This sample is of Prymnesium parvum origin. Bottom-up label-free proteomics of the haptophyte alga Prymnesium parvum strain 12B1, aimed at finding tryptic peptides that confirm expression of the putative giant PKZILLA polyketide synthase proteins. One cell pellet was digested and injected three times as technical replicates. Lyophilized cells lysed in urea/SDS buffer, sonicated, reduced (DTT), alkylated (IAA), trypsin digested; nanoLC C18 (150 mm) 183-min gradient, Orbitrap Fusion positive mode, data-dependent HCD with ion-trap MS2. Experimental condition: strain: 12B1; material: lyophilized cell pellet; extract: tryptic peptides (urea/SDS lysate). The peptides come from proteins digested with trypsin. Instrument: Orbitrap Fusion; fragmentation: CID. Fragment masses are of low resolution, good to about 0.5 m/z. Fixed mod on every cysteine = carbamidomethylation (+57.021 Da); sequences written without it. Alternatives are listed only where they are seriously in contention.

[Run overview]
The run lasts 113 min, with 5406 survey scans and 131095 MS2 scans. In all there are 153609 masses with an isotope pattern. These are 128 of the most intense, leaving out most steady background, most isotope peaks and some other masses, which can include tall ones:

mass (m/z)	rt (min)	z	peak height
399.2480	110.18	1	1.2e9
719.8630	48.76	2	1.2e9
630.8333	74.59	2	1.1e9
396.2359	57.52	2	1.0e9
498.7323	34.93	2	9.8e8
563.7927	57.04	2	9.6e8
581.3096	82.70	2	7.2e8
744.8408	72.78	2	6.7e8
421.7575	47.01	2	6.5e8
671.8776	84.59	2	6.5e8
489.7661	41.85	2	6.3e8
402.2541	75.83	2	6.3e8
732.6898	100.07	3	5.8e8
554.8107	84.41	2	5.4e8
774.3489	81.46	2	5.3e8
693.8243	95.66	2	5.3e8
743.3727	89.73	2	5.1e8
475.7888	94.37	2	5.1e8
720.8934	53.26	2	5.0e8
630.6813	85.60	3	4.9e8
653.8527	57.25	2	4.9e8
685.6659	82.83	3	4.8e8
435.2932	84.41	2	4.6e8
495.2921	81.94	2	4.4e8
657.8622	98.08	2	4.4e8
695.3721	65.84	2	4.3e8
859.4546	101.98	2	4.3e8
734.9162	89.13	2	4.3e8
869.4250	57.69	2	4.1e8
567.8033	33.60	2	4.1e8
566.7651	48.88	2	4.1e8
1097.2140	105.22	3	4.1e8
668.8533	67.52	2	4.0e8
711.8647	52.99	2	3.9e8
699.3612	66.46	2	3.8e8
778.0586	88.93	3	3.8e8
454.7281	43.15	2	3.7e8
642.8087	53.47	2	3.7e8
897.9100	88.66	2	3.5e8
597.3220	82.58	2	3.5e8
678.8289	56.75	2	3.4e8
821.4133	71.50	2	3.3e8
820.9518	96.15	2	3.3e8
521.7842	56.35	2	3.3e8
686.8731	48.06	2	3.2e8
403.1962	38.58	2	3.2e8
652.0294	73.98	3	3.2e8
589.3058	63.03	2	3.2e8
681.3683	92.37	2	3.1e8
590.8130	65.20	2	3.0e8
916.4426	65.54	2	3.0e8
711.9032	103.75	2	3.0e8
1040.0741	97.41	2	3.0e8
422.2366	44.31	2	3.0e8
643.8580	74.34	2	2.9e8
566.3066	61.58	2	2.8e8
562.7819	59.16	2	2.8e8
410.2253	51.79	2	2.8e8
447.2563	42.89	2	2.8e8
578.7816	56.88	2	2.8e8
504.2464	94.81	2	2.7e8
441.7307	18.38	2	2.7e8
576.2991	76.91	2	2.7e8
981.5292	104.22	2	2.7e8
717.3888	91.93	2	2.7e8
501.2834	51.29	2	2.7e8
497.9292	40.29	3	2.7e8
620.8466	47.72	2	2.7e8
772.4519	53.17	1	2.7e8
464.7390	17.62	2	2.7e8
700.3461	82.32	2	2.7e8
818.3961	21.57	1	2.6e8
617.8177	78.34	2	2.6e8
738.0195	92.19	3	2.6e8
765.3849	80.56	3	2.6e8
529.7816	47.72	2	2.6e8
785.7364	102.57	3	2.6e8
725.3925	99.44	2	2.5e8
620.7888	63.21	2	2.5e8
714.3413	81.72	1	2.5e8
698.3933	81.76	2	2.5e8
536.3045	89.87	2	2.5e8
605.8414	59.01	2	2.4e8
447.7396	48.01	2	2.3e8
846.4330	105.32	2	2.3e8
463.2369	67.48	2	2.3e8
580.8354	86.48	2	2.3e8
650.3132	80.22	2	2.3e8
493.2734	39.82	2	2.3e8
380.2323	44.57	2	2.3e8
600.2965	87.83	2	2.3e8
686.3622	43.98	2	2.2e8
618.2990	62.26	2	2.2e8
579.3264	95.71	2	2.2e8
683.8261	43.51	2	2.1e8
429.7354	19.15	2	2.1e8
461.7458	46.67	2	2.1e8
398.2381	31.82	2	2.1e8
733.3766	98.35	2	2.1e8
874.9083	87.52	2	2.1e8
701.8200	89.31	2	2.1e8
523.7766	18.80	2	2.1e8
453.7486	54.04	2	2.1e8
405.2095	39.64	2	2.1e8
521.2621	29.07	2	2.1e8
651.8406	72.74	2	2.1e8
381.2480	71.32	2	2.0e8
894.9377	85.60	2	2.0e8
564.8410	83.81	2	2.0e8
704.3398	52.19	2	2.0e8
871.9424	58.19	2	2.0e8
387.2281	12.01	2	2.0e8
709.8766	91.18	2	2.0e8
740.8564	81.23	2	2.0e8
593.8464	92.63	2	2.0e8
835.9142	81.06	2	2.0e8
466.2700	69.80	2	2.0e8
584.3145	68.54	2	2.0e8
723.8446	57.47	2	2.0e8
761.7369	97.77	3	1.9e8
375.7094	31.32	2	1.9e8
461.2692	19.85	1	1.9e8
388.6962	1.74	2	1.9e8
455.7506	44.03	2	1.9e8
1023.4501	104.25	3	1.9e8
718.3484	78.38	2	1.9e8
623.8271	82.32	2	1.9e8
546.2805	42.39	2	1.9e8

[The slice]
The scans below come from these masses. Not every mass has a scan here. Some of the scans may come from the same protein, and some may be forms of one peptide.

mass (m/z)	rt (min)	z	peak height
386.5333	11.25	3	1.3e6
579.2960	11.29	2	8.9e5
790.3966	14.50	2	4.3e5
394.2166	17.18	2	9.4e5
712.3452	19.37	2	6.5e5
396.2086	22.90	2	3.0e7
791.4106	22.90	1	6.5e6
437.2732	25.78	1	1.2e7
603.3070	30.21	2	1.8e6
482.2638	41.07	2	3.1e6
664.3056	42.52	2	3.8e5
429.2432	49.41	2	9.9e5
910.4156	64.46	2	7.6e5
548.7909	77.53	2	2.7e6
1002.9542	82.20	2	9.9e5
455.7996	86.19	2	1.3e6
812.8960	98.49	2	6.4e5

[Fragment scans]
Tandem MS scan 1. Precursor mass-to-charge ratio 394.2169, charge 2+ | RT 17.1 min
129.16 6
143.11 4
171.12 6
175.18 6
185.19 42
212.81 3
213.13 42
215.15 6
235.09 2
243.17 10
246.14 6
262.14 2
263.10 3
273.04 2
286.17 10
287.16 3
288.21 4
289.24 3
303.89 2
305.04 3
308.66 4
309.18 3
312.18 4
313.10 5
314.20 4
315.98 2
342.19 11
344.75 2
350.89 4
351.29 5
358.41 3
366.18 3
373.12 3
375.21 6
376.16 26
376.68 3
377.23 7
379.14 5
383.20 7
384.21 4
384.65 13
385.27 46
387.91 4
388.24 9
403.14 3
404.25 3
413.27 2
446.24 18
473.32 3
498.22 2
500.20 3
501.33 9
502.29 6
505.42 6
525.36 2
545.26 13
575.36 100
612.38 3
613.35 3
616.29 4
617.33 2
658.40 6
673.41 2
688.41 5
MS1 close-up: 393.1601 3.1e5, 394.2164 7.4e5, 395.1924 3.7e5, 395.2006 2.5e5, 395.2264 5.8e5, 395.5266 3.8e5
Likeliest peptide: VLEAEAR
Conf.: likely, 80%
Could also be: VIEAEAR (unlikely, 15%)
Source protein: Protein kinase domain-containing protein (AB1Y20_006453, A0AB34IYU2)
Annotation for the leading candidate: y1 (175.18), y2 (246.14), y3 (375.21), y4 (446.24), y5 (575.36), y6 (688.41), b2 (213.13), b3 (342.19), b4 (413.27), a2 (185.19), precursor-H2O²⁺ (385.27)

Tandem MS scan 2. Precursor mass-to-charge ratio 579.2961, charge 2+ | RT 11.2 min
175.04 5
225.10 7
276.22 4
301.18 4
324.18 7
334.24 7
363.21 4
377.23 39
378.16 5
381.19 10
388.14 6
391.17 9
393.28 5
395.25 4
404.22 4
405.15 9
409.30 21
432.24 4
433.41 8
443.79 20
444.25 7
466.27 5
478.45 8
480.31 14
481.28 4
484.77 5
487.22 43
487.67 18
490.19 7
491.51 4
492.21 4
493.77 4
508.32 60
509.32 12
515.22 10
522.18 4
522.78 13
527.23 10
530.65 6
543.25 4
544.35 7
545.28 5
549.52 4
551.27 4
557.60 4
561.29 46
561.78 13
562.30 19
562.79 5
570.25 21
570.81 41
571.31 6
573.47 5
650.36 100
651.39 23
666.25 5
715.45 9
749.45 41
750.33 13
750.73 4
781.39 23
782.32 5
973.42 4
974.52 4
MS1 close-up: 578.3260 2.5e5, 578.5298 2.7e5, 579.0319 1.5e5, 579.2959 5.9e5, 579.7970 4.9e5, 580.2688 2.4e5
Likeliest peptide: LASHVASDTTR
Conf.: confident, 99%
Could also be: nothing close
Source protein: Protein-serine/threonine phosphatase (AB1Y20_019974, A0AB34JW18)
Annotation: y1 (175.04), y2 (276.22), y3 (377.23), y4 (492.21), y6 (650.36), y7 (749.45), y8²⁺ (443.79), y9 (973.42), y9²⁺ (487.22), y10²⁺ (522.78), b4 (409.30), b5 (508.32), b7 (666.25), b8 (781.39), y9-H2O²⁺ (478.45), b4-H2O (391.17), a4 (381.19), a5 (480.31), b6-H2O or y5-H2O (561.29), precursor-H2O²⁺ (570.25), y3 M+1 (378.16), b5 M+1 (509.32), y6 M+1 (651.39), y7 M+1 (750.33), b8 M+1 (782.32)

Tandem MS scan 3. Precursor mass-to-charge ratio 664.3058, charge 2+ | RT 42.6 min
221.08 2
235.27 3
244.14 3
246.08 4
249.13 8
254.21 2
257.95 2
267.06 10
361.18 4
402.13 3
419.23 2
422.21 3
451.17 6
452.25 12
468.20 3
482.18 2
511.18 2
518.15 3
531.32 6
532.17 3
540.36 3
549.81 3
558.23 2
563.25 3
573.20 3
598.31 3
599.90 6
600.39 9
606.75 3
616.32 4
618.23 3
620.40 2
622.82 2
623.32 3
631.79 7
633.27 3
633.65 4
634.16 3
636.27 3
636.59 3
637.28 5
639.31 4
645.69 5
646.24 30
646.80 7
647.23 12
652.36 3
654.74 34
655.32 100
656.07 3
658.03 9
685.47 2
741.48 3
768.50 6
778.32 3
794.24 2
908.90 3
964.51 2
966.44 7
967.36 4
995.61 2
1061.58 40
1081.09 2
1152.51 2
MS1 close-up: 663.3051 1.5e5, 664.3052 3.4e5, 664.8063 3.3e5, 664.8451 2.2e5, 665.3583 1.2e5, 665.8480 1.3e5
Likeliest peptide: EHPWCSEAIAK
Conf.: confident, 99%
Could also be: nothing close
Source protein: Protein kinase domain-containing protein (AB1Y20_006453, A0AB34IYU2)
Annotation: y4 (402.13), y6 (618.23), y7 (778.32), y8 (964.51), y9 (1061.58), b2 (267.06), b2-H2O (249.13), precursor-H2O²⁺ (655.32)

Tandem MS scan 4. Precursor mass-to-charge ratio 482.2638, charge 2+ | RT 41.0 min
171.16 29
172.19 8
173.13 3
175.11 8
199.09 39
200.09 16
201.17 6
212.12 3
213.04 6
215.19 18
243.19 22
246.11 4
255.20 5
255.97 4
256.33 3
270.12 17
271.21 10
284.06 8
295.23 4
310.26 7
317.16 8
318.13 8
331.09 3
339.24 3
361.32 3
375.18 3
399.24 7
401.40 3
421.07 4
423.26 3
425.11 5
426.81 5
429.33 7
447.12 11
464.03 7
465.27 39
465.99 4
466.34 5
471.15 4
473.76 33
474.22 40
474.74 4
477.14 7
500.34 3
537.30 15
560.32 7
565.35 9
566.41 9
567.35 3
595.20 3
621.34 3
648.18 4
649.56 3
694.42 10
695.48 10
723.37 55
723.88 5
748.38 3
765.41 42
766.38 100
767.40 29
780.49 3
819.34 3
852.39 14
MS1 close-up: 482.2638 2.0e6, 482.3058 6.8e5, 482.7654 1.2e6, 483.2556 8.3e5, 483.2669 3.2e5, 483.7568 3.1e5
Likeliest peptide: VVAETFAAR
Conf.: confident, 99%
Could also be: nothing close
Source protein: Uncharacterized protein (AB1Y20_017885, A0AB34JN32)
Annotation: y1 (175.11), y2 (246.11), y3 (317.16), y5 (565.35), y6 (694.42), y7 (765.41), b2 (199.09), b3 (270.12), b4 (399.24), b5 (500.34), y7-NH3 (748.38), a2 (171.16), precursor-NH3²⁺ (474.22)

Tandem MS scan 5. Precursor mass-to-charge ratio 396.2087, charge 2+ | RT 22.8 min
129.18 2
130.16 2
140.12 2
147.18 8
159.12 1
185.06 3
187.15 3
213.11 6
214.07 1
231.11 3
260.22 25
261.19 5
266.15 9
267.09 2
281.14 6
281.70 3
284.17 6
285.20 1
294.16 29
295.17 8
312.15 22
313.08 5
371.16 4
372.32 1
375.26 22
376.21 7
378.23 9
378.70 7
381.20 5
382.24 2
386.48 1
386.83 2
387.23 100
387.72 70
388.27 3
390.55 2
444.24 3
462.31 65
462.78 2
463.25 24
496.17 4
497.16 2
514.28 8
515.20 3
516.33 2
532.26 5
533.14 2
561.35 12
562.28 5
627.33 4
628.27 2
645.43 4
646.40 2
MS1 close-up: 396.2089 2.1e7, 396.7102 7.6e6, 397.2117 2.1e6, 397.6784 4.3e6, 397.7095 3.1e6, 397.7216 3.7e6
Likeliest peptide: ETVSDLK
Conf.: confident, 99%
Could also be: nothing close
Source protein: Chloroplast light harvesting protein (AB1Y20_020906, A0AB34JH78)
Annotation: y1 (147.18), y2 (260.22), y3 (375.26), y4 (462.31), y5 (561.35), b2 (231.11), b5 (532.26), y1-NH3 (130.16), y4-H2O (444.24), b2-H2O (213.11), b3-H2O (312.15), b5-H2O (514.28), b6-H2O (627.33), precursor-H2O²⁺ (387.23), y3 M+1 (376.21), b5-H2O M+1 (515.20), b5 M+1 (533.14), y5 M+1 (562.28)

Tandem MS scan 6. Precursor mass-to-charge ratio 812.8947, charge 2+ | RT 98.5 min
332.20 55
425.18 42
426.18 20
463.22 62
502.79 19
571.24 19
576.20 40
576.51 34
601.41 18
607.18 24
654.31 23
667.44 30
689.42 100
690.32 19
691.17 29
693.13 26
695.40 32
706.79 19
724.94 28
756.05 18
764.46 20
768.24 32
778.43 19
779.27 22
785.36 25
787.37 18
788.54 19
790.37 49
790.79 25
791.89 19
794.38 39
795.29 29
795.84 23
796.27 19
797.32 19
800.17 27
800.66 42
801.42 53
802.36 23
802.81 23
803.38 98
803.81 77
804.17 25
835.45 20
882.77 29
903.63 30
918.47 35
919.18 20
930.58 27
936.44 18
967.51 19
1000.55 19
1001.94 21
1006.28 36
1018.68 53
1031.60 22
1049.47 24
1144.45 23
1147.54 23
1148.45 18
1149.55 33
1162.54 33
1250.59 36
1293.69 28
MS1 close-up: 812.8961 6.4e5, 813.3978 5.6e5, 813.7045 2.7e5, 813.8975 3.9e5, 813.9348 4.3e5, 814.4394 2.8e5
Likeliest peptide: SASETMDTLLLMGQK
Conf.: confident, 99%
Could also be: nothing close
Source protein: Protein kinase domain-containing protein (AB1Y20_006453, A0AB34IYU2)
Annotation: y3 (332.20), y4 (463.22), y5 (576.20), y6 (689.42), y8 (903.63), y9 (1018.68), y10 (1149.55), y11 (1250.59), b6 (607.18), b9 (936.44), b10 (1049.47), b11 (1162.54), b12 (1293.69), y9-H2O (1000.55), b11-H2O (1144.45), precursor-H2O²⁺ (803.81), y6 M+1 (690.32)

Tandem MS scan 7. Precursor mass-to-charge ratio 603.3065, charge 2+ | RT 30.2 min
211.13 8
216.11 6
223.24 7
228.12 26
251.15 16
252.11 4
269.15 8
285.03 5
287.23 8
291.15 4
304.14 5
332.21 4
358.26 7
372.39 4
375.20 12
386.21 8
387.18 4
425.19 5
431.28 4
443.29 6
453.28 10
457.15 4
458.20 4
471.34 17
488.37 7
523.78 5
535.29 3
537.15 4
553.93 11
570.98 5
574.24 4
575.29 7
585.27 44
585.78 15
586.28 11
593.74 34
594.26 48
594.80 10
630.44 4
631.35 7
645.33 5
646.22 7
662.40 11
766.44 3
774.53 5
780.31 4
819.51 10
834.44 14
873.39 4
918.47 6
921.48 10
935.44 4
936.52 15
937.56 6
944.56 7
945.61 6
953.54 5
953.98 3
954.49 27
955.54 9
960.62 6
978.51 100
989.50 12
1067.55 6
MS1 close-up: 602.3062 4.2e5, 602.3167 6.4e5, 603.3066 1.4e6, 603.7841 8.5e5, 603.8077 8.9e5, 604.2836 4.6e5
Likeliest peptide: VQGSGDSSLTVR
Conf.: confident, 99%
Could also be: nothing close
Source protein: Phosphoglycerate mutase (2,3-diphosphoglycerate-dependent) (AB1Y20_021332, A0AB34JLS1)
Annotation: y3 (375.20), y4 (488.37), y5 (575.29), y6 (662.40), y8 (834.44), y9 (921.48), y10 (978.51), y11²⁺ (553.93), b2 (228.12), b3 (285.03), b7 (631.35), y3-NH3 (358.26), y4-NH3 (471.34), y6-NH3 (645.33), b2-NH3 (211.13), precursor-H2O²⁺ (594.26)

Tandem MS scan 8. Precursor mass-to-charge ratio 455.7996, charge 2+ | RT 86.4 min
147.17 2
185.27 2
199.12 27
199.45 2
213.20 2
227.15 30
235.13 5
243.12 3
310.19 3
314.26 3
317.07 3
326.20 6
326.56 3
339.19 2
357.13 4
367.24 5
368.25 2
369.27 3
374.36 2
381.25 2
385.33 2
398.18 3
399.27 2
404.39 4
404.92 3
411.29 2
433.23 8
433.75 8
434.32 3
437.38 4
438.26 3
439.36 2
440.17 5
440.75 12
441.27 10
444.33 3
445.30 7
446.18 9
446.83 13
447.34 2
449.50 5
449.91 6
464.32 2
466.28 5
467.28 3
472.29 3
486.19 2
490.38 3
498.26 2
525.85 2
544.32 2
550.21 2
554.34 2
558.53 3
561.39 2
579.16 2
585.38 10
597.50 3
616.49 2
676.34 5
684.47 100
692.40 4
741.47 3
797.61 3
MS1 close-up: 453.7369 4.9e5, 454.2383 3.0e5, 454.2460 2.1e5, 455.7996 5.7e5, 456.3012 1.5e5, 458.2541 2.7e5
Likeliest peptide: LIVLDPLK
Conf.: confident, 98%
Could also be: nothing close
Source protein: Protein kinase domain-containing protein (AB1Y20_006453, A0AB34IYU2)
Annotation: y3 (357.13), y4 (472.29), y5 (585.38), y6 (684.47), b2 (227.15), b3 (326.20), b5 (554.34), y2-NH3 (243.12), a2 (199.12), precursor-H2O²⁺ (446.83)

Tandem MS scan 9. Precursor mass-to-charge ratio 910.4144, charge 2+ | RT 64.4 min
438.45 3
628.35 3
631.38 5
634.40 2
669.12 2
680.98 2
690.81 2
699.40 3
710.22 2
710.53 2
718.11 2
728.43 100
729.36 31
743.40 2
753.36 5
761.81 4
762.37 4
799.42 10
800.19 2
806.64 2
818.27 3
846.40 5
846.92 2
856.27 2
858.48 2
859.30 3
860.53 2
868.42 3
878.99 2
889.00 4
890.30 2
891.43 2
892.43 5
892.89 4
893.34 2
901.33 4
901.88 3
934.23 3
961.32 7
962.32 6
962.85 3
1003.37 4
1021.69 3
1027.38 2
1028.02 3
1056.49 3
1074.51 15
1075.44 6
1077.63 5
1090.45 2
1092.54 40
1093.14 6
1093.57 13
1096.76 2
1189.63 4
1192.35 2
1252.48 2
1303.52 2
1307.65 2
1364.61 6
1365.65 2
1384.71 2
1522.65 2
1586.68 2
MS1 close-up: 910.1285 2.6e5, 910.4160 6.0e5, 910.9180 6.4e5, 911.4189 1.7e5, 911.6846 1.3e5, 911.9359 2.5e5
Likeliest peptide: LAISAGDDDYAPPGGGESK
Conf.: confident, 99%
Could also be: nothing close
Source protein: Phosphoglycerate mutase (2,3-diphosphoglycerate-dependent) (AB1Y20_021332, A0AB34JLS1)
Annotation: y7 (631.38), y8 (728.43), y9 (799.42), y11 (1077.63), y13 (1307.65), y14 (1364.61), y16 (1522.65), b7 (628.35), b8 (743.40), b9 (858.48), b11 (1092.54), b12 (1189.63), b17 (1586.68), b5-H2O (438.45), b11-H2O (1074.51), y8 M+1 (729.36), b11-H2O M+1 (1075.44), y14 M+1 (1365.65)

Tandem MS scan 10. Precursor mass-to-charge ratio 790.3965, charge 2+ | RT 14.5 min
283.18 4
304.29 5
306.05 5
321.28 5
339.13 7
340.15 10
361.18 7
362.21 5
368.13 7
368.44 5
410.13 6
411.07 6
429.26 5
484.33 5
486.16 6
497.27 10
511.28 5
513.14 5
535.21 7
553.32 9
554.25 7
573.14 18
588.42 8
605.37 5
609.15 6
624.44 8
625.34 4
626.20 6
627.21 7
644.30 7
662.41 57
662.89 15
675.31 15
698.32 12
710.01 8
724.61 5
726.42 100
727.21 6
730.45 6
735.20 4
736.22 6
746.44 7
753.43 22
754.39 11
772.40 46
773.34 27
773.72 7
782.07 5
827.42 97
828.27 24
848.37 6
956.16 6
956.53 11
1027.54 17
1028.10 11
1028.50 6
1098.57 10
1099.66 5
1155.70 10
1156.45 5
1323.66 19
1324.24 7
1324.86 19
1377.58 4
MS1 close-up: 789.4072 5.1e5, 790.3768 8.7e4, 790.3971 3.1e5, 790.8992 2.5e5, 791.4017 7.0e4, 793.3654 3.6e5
Likeliest peptide: GGAAPAGAAEPAAGGGNKR
Conf.: confident, 99%
Could also be: nothing close
Source protein: Protein kinase domain-containing protein (AB1Y20_006453, A0AB34IYU2)
Annotation: y6 (588.42), y8 (730.45), y9 (827.42), y10 (956.53), y11 (1027.54), y12 (1098.57), y13 (1155.70), y15 (1323.66), y15²⁺ (662.41), y16²⁺ (698.32), b8 (553.32), b9 (624.44), b10 (753.43), b8-H2O (535.21), b9 M+1 (625.34), b10 M+1 (754.39), y9 M+1 (828.27), y12 M+1 (1099.66)

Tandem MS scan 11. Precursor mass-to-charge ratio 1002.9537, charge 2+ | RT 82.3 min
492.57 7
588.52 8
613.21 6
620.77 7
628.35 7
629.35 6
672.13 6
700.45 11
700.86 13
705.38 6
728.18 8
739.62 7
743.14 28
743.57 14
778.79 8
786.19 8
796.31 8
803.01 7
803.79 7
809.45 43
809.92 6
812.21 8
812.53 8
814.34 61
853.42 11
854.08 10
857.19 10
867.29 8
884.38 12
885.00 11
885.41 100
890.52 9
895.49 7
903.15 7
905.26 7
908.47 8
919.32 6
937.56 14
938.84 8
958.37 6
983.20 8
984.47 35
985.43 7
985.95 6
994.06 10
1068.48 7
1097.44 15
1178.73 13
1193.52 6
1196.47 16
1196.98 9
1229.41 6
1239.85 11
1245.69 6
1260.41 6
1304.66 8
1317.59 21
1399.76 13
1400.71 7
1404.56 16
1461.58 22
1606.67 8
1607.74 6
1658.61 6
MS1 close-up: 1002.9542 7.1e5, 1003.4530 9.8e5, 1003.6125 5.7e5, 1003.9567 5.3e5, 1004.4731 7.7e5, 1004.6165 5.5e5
Likeliest peptide: TSELLGSGYCQPGYYGPR
Conf.: probable, 90%
Could also be: nothing close
Source protein: Receptor ligand binding region domain-containing protein (AB1Y20_016052, A0AB34JYF9)
Annotation: y7 (809.45), y8 (937.56), y9 (1097.44), y10 (1260.41), y11 (1317.59), y12 (1404.56), y13 (1461.58), b9 (908.47), b10 (1068.48), b11 (1196.47), b9-H2O (890.52), precursor-H2O²⁺ (994.06)

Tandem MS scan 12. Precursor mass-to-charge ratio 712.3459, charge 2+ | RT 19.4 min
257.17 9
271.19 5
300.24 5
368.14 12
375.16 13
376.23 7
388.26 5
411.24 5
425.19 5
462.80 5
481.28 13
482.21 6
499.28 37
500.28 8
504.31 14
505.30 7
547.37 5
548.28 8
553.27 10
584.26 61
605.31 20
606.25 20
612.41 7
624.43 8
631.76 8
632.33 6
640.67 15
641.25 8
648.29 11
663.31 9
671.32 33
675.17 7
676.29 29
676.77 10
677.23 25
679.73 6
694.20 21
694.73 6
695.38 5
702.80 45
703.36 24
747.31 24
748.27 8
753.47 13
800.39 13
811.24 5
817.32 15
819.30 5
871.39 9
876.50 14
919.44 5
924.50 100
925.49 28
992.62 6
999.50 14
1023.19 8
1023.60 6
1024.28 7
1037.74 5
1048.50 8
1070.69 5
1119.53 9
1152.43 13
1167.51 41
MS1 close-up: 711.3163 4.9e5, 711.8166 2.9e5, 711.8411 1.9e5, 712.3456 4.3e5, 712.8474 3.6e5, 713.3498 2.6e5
Relative to scan 10, this peptide measures about 156.10 Da lighter. The peaks in common include scan 10's b8, b9 and b10. Shifted by that mass: that scan's y9 to 671.32 (y8 here), y10 to 800.39 (y9 here), y11 to 871.39 (y10 here), y13 to 999.50 (y12 here), y15 to 1167.51 (y14 here).
Likeliest peptide: GGAAPAGAAEPAAGGGNK
Conf.: confident, 99%
Could also be: nothing close
Source protein: Protein kinase domain-containing protein (AB1Y20_006453, A0AB34IYU2)
Annotation: y4 (375.16), y8 (671.32), y9 (800.39), y10 (871.39), y12 (999.50), y14 (1167.51), y14²⁺ (584.26), b4 (257.17), b6 (425.19), b7 (482.21), b8 (553.27), b9 (624.43), b10 (753.47), y3-H2O (300.24), precursor-H2O²⁺ (703.36)

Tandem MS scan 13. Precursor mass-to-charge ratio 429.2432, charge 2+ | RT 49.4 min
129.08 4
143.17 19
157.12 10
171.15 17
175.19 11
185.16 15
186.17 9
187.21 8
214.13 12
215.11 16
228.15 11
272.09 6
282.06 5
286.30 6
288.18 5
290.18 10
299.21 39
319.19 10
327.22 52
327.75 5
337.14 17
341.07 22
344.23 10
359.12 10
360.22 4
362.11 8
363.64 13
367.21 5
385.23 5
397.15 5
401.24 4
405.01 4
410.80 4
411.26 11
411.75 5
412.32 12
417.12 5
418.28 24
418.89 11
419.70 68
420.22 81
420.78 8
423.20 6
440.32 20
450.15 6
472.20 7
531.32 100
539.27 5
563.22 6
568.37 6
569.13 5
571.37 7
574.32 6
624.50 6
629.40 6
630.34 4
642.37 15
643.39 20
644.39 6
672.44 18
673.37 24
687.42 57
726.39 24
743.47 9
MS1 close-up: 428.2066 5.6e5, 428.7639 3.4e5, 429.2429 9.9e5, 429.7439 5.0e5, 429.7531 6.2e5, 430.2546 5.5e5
Likeliest peptide: GLGVLQDR
Conf.: confident, 99%
Could also be: nothing close
Source protein: Receptor ligand binding region domain-containing protein (AB1Y20_016052, A0AB34JYF9)
Annotation: y1 (175.19), y2 (290.18), y3 (418.28), y4 (531.32), y6 (687.42), y6²⁺ (344.23), b2 (171.15), b3 (228.15), b4 (327.22), b5 (440.32), b6 (568.37), y1-H2O (157.12), y2-H2O (272.09), y3-NH3 (401.24), a2 (143.17), a5 (412.32), precursor-H2O²⁺ (420.22)

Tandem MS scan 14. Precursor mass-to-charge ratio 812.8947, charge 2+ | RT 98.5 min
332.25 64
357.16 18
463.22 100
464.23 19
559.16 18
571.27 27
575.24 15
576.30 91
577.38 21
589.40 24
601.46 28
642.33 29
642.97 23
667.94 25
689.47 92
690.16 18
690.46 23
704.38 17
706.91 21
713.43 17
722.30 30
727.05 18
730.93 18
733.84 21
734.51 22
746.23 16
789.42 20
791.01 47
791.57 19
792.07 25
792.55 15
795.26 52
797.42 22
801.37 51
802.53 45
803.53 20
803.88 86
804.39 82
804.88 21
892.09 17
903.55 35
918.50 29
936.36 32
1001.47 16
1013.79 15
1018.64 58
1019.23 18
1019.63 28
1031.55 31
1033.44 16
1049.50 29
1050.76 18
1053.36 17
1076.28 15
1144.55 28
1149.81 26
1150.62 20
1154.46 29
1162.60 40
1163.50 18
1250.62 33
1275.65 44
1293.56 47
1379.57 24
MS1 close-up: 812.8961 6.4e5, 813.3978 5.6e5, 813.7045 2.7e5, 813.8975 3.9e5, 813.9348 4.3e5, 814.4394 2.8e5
Same precursor as scan 6 and at about the same time. Shared peaks include that scan's b12, y3, y4, y5, y6, y8, y9 and y11.
Likeliest peptide: SASETMDTLLLMGQK
Conf.: confident, 99%
Could also be: nothing close
Source protein: Protein kinase domain-containing protein (AB1Y20_006453, A0AB34IYU2)
Annotation: y3 (332.25), y4 (463.22), y5 (576.30), y6 (689.47), y7 (802.53), y8 (903.55), y9 (1018.64), y10²⁺ (575.24), y11 (1250.62), y12 (1379.57), y13²⁺ (733.84), b7 (722.30), b9 (936.36), b10 (1049.50), b11 (1162.60), b12 (1293.56), b4-H2O (357.16), b9-H2O (918.50), b11-H2O (1144.55), b12-H2O (1275.65), precursor-H2O²⁺ (803.88), y4 M+1 (464.23), y5 M+1 (577.38), y7 M+1 (803.53), b11 M+1 (1163.50)

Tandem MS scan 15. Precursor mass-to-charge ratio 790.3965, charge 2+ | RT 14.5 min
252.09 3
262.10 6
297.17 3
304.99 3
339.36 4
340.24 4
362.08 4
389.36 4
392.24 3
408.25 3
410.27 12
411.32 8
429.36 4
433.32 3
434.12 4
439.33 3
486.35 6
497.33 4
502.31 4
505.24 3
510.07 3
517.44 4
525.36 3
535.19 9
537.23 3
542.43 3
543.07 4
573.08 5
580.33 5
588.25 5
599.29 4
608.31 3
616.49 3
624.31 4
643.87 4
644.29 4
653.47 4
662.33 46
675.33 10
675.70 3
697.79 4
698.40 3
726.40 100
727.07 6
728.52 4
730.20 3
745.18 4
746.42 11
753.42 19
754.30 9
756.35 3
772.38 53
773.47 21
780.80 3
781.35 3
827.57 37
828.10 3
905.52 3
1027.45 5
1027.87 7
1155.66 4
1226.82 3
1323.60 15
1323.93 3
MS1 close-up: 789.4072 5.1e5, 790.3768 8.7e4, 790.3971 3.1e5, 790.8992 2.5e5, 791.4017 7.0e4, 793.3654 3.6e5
Same precursor as scan 10 and at about the same time. The peaks in common include that scan's b10, y6, y8, y9, y11, y13, y15 and y15²⁺.
Likeliest peptide: GGAAPAGAAEPAAGGGNKR
Conf.: confident, 98%
Could also be: nothing close
Source protein: Protein kinase domain-containing protein (AB1Y20_006453, A0AB34IYU2)
Annotation: y6 (588.25), y8 (730.20), y9 (827.57), y11 (1027.45), y13 (1155.66), y15 (1323.60), y15²⁺ (662.33), b9 (624.31), b10 (753.42), b8-H2O (535.19), a8 (525.36), b10 M+1 (754.30)

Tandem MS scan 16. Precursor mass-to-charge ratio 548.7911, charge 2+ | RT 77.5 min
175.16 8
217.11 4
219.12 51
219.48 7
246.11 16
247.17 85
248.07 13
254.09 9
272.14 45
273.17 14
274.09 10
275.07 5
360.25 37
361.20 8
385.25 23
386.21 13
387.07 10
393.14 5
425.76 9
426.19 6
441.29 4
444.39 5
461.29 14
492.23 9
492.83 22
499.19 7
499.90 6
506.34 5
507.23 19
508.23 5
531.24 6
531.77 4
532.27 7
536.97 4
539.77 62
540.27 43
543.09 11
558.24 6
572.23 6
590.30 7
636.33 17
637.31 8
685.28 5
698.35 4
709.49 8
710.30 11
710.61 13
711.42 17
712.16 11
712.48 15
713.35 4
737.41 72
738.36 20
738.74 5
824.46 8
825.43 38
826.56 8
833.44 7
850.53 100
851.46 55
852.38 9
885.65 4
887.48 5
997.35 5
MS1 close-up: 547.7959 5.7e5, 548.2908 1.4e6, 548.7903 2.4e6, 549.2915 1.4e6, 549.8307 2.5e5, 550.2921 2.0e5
Likeliest peptide: VFLTENFAR
Conf.: confident, 99%
Could also be: nothing close
Source protein: Protein-serine/threonine phosphatase (AB1Y20_019974, A0AB34JW18)
Annotation: y1 (175.16), y2 (246.11), y3 (393.14), y4 (507.23), y4²⁺ (254.09), y5 (636.33), y6 (737.41), y7 (850.53), y7²⁺ (425.76), y8²⁺ (499.19), b2 (247.17), b3 (360.25), b4 (461.29), b5 (590.30), a2 (219.12), precursor-H2O²⁺ (539.77), b3 M+1 (361.20), y4 M+1 (508.23), y5 M+1 (637.31), y6 M+1 (738.36)

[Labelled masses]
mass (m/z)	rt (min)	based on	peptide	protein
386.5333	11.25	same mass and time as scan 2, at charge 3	LASHVASDTTR	Protein-serine/threonine phosphatase (A0AB34JW18)
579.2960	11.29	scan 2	LASHVASDTTR	Protein-serine/threonine phosphatase (A0AB34JW18)
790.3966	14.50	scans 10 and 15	GGAAPAGAAEPAAGGGNKR	Protein kinase domain-containing protein (A0AB34IYU2)
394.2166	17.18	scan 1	VLEAEAR (I or L uncertain)	Protein kinase domain-containing protein (A0AB34IYU2)
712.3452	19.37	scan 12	GGAAPAGAAEPAAGGGNK	Protein kinase domain-containing protein (A0AB34IYU2)
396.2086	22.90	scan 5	ETVSDLK	Chloroplast light harvesting protein (A0AB34JH78)
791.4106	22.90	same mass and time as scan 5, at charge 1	ETVSDLK	Chloroplast light harvesting protein (A0AB34JH78)
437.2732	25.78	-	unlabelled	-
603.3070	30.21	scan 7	VQGSGDSSLTVR	Phosphoglycerate mutase (2,3-diphosphoglycerate-dependent) (A0AB34JLS1)
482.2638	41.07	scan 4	VVAETFAAR	Uncharacterized protein (A0AB34JN32)
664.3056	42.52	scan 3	EHPWCSEAIAK	Protein kinase domain-containing protein (A0AB34IYU2)
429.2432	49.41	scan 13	GLGVLQDR	Receptor ligand binding region domain-containing protein (A0AB34JYF9)
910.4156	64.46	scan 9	LAISAGDDDYAPPGGGESK	Phosphoglycerate mutase (2,3-diphosphoglycerate-dependent) (A0AB34JLS1)
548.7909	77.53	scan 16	VFLTENFAR	Protein-serine/threonine phosphatase (A0AB34JW18)
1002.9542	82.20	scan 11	TSELLGSGYCQPGYYGPR	Receptor ligand binding region domain-containing protein (A0AB34JYF9)
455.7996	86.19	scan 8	LIVLDPLK	Protein kinase domain-containing protein (A0AB34IYU2)
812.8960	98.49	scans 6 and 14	SASETMDTLLLMGQK	Protein kinase domain-containing protein (A0AB34IYU2)

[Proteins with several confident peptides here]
- Scans 1, 3, 6, 8, 10, 12, 14 and 15: 6 peptides of Protein kinase domain-containing protein (AB1Y20_006453, A0AB34IYU2). These scans cover residues 319-326, 335-345, 391-409, 522-536 and 574-580 of its 637 residues.
- Scans 2 and 16: 2 peptides of Protein-serine/threonine phosphatase (AB1Y20_019974, A0AB34JW18). These scans cover residues 272-291 of its 587 residues.
- Scans 7 and 9: 2 peptides of Phosphoglycerate mutase (2,3-diphosphoglycerate-dependent) (AB1Y20_021332, A0AB34JLS1). These scans cover residues 26-37 and 116-134 of its 254 residues.
- Scans 11 and 13: 2 peptides of Receptor ligand binding region domain-containing protein (AB1Y20_016052, A0AB34JYF9). These scans cover residues 1524-1541 and 2569-2576 of its 2622 residues.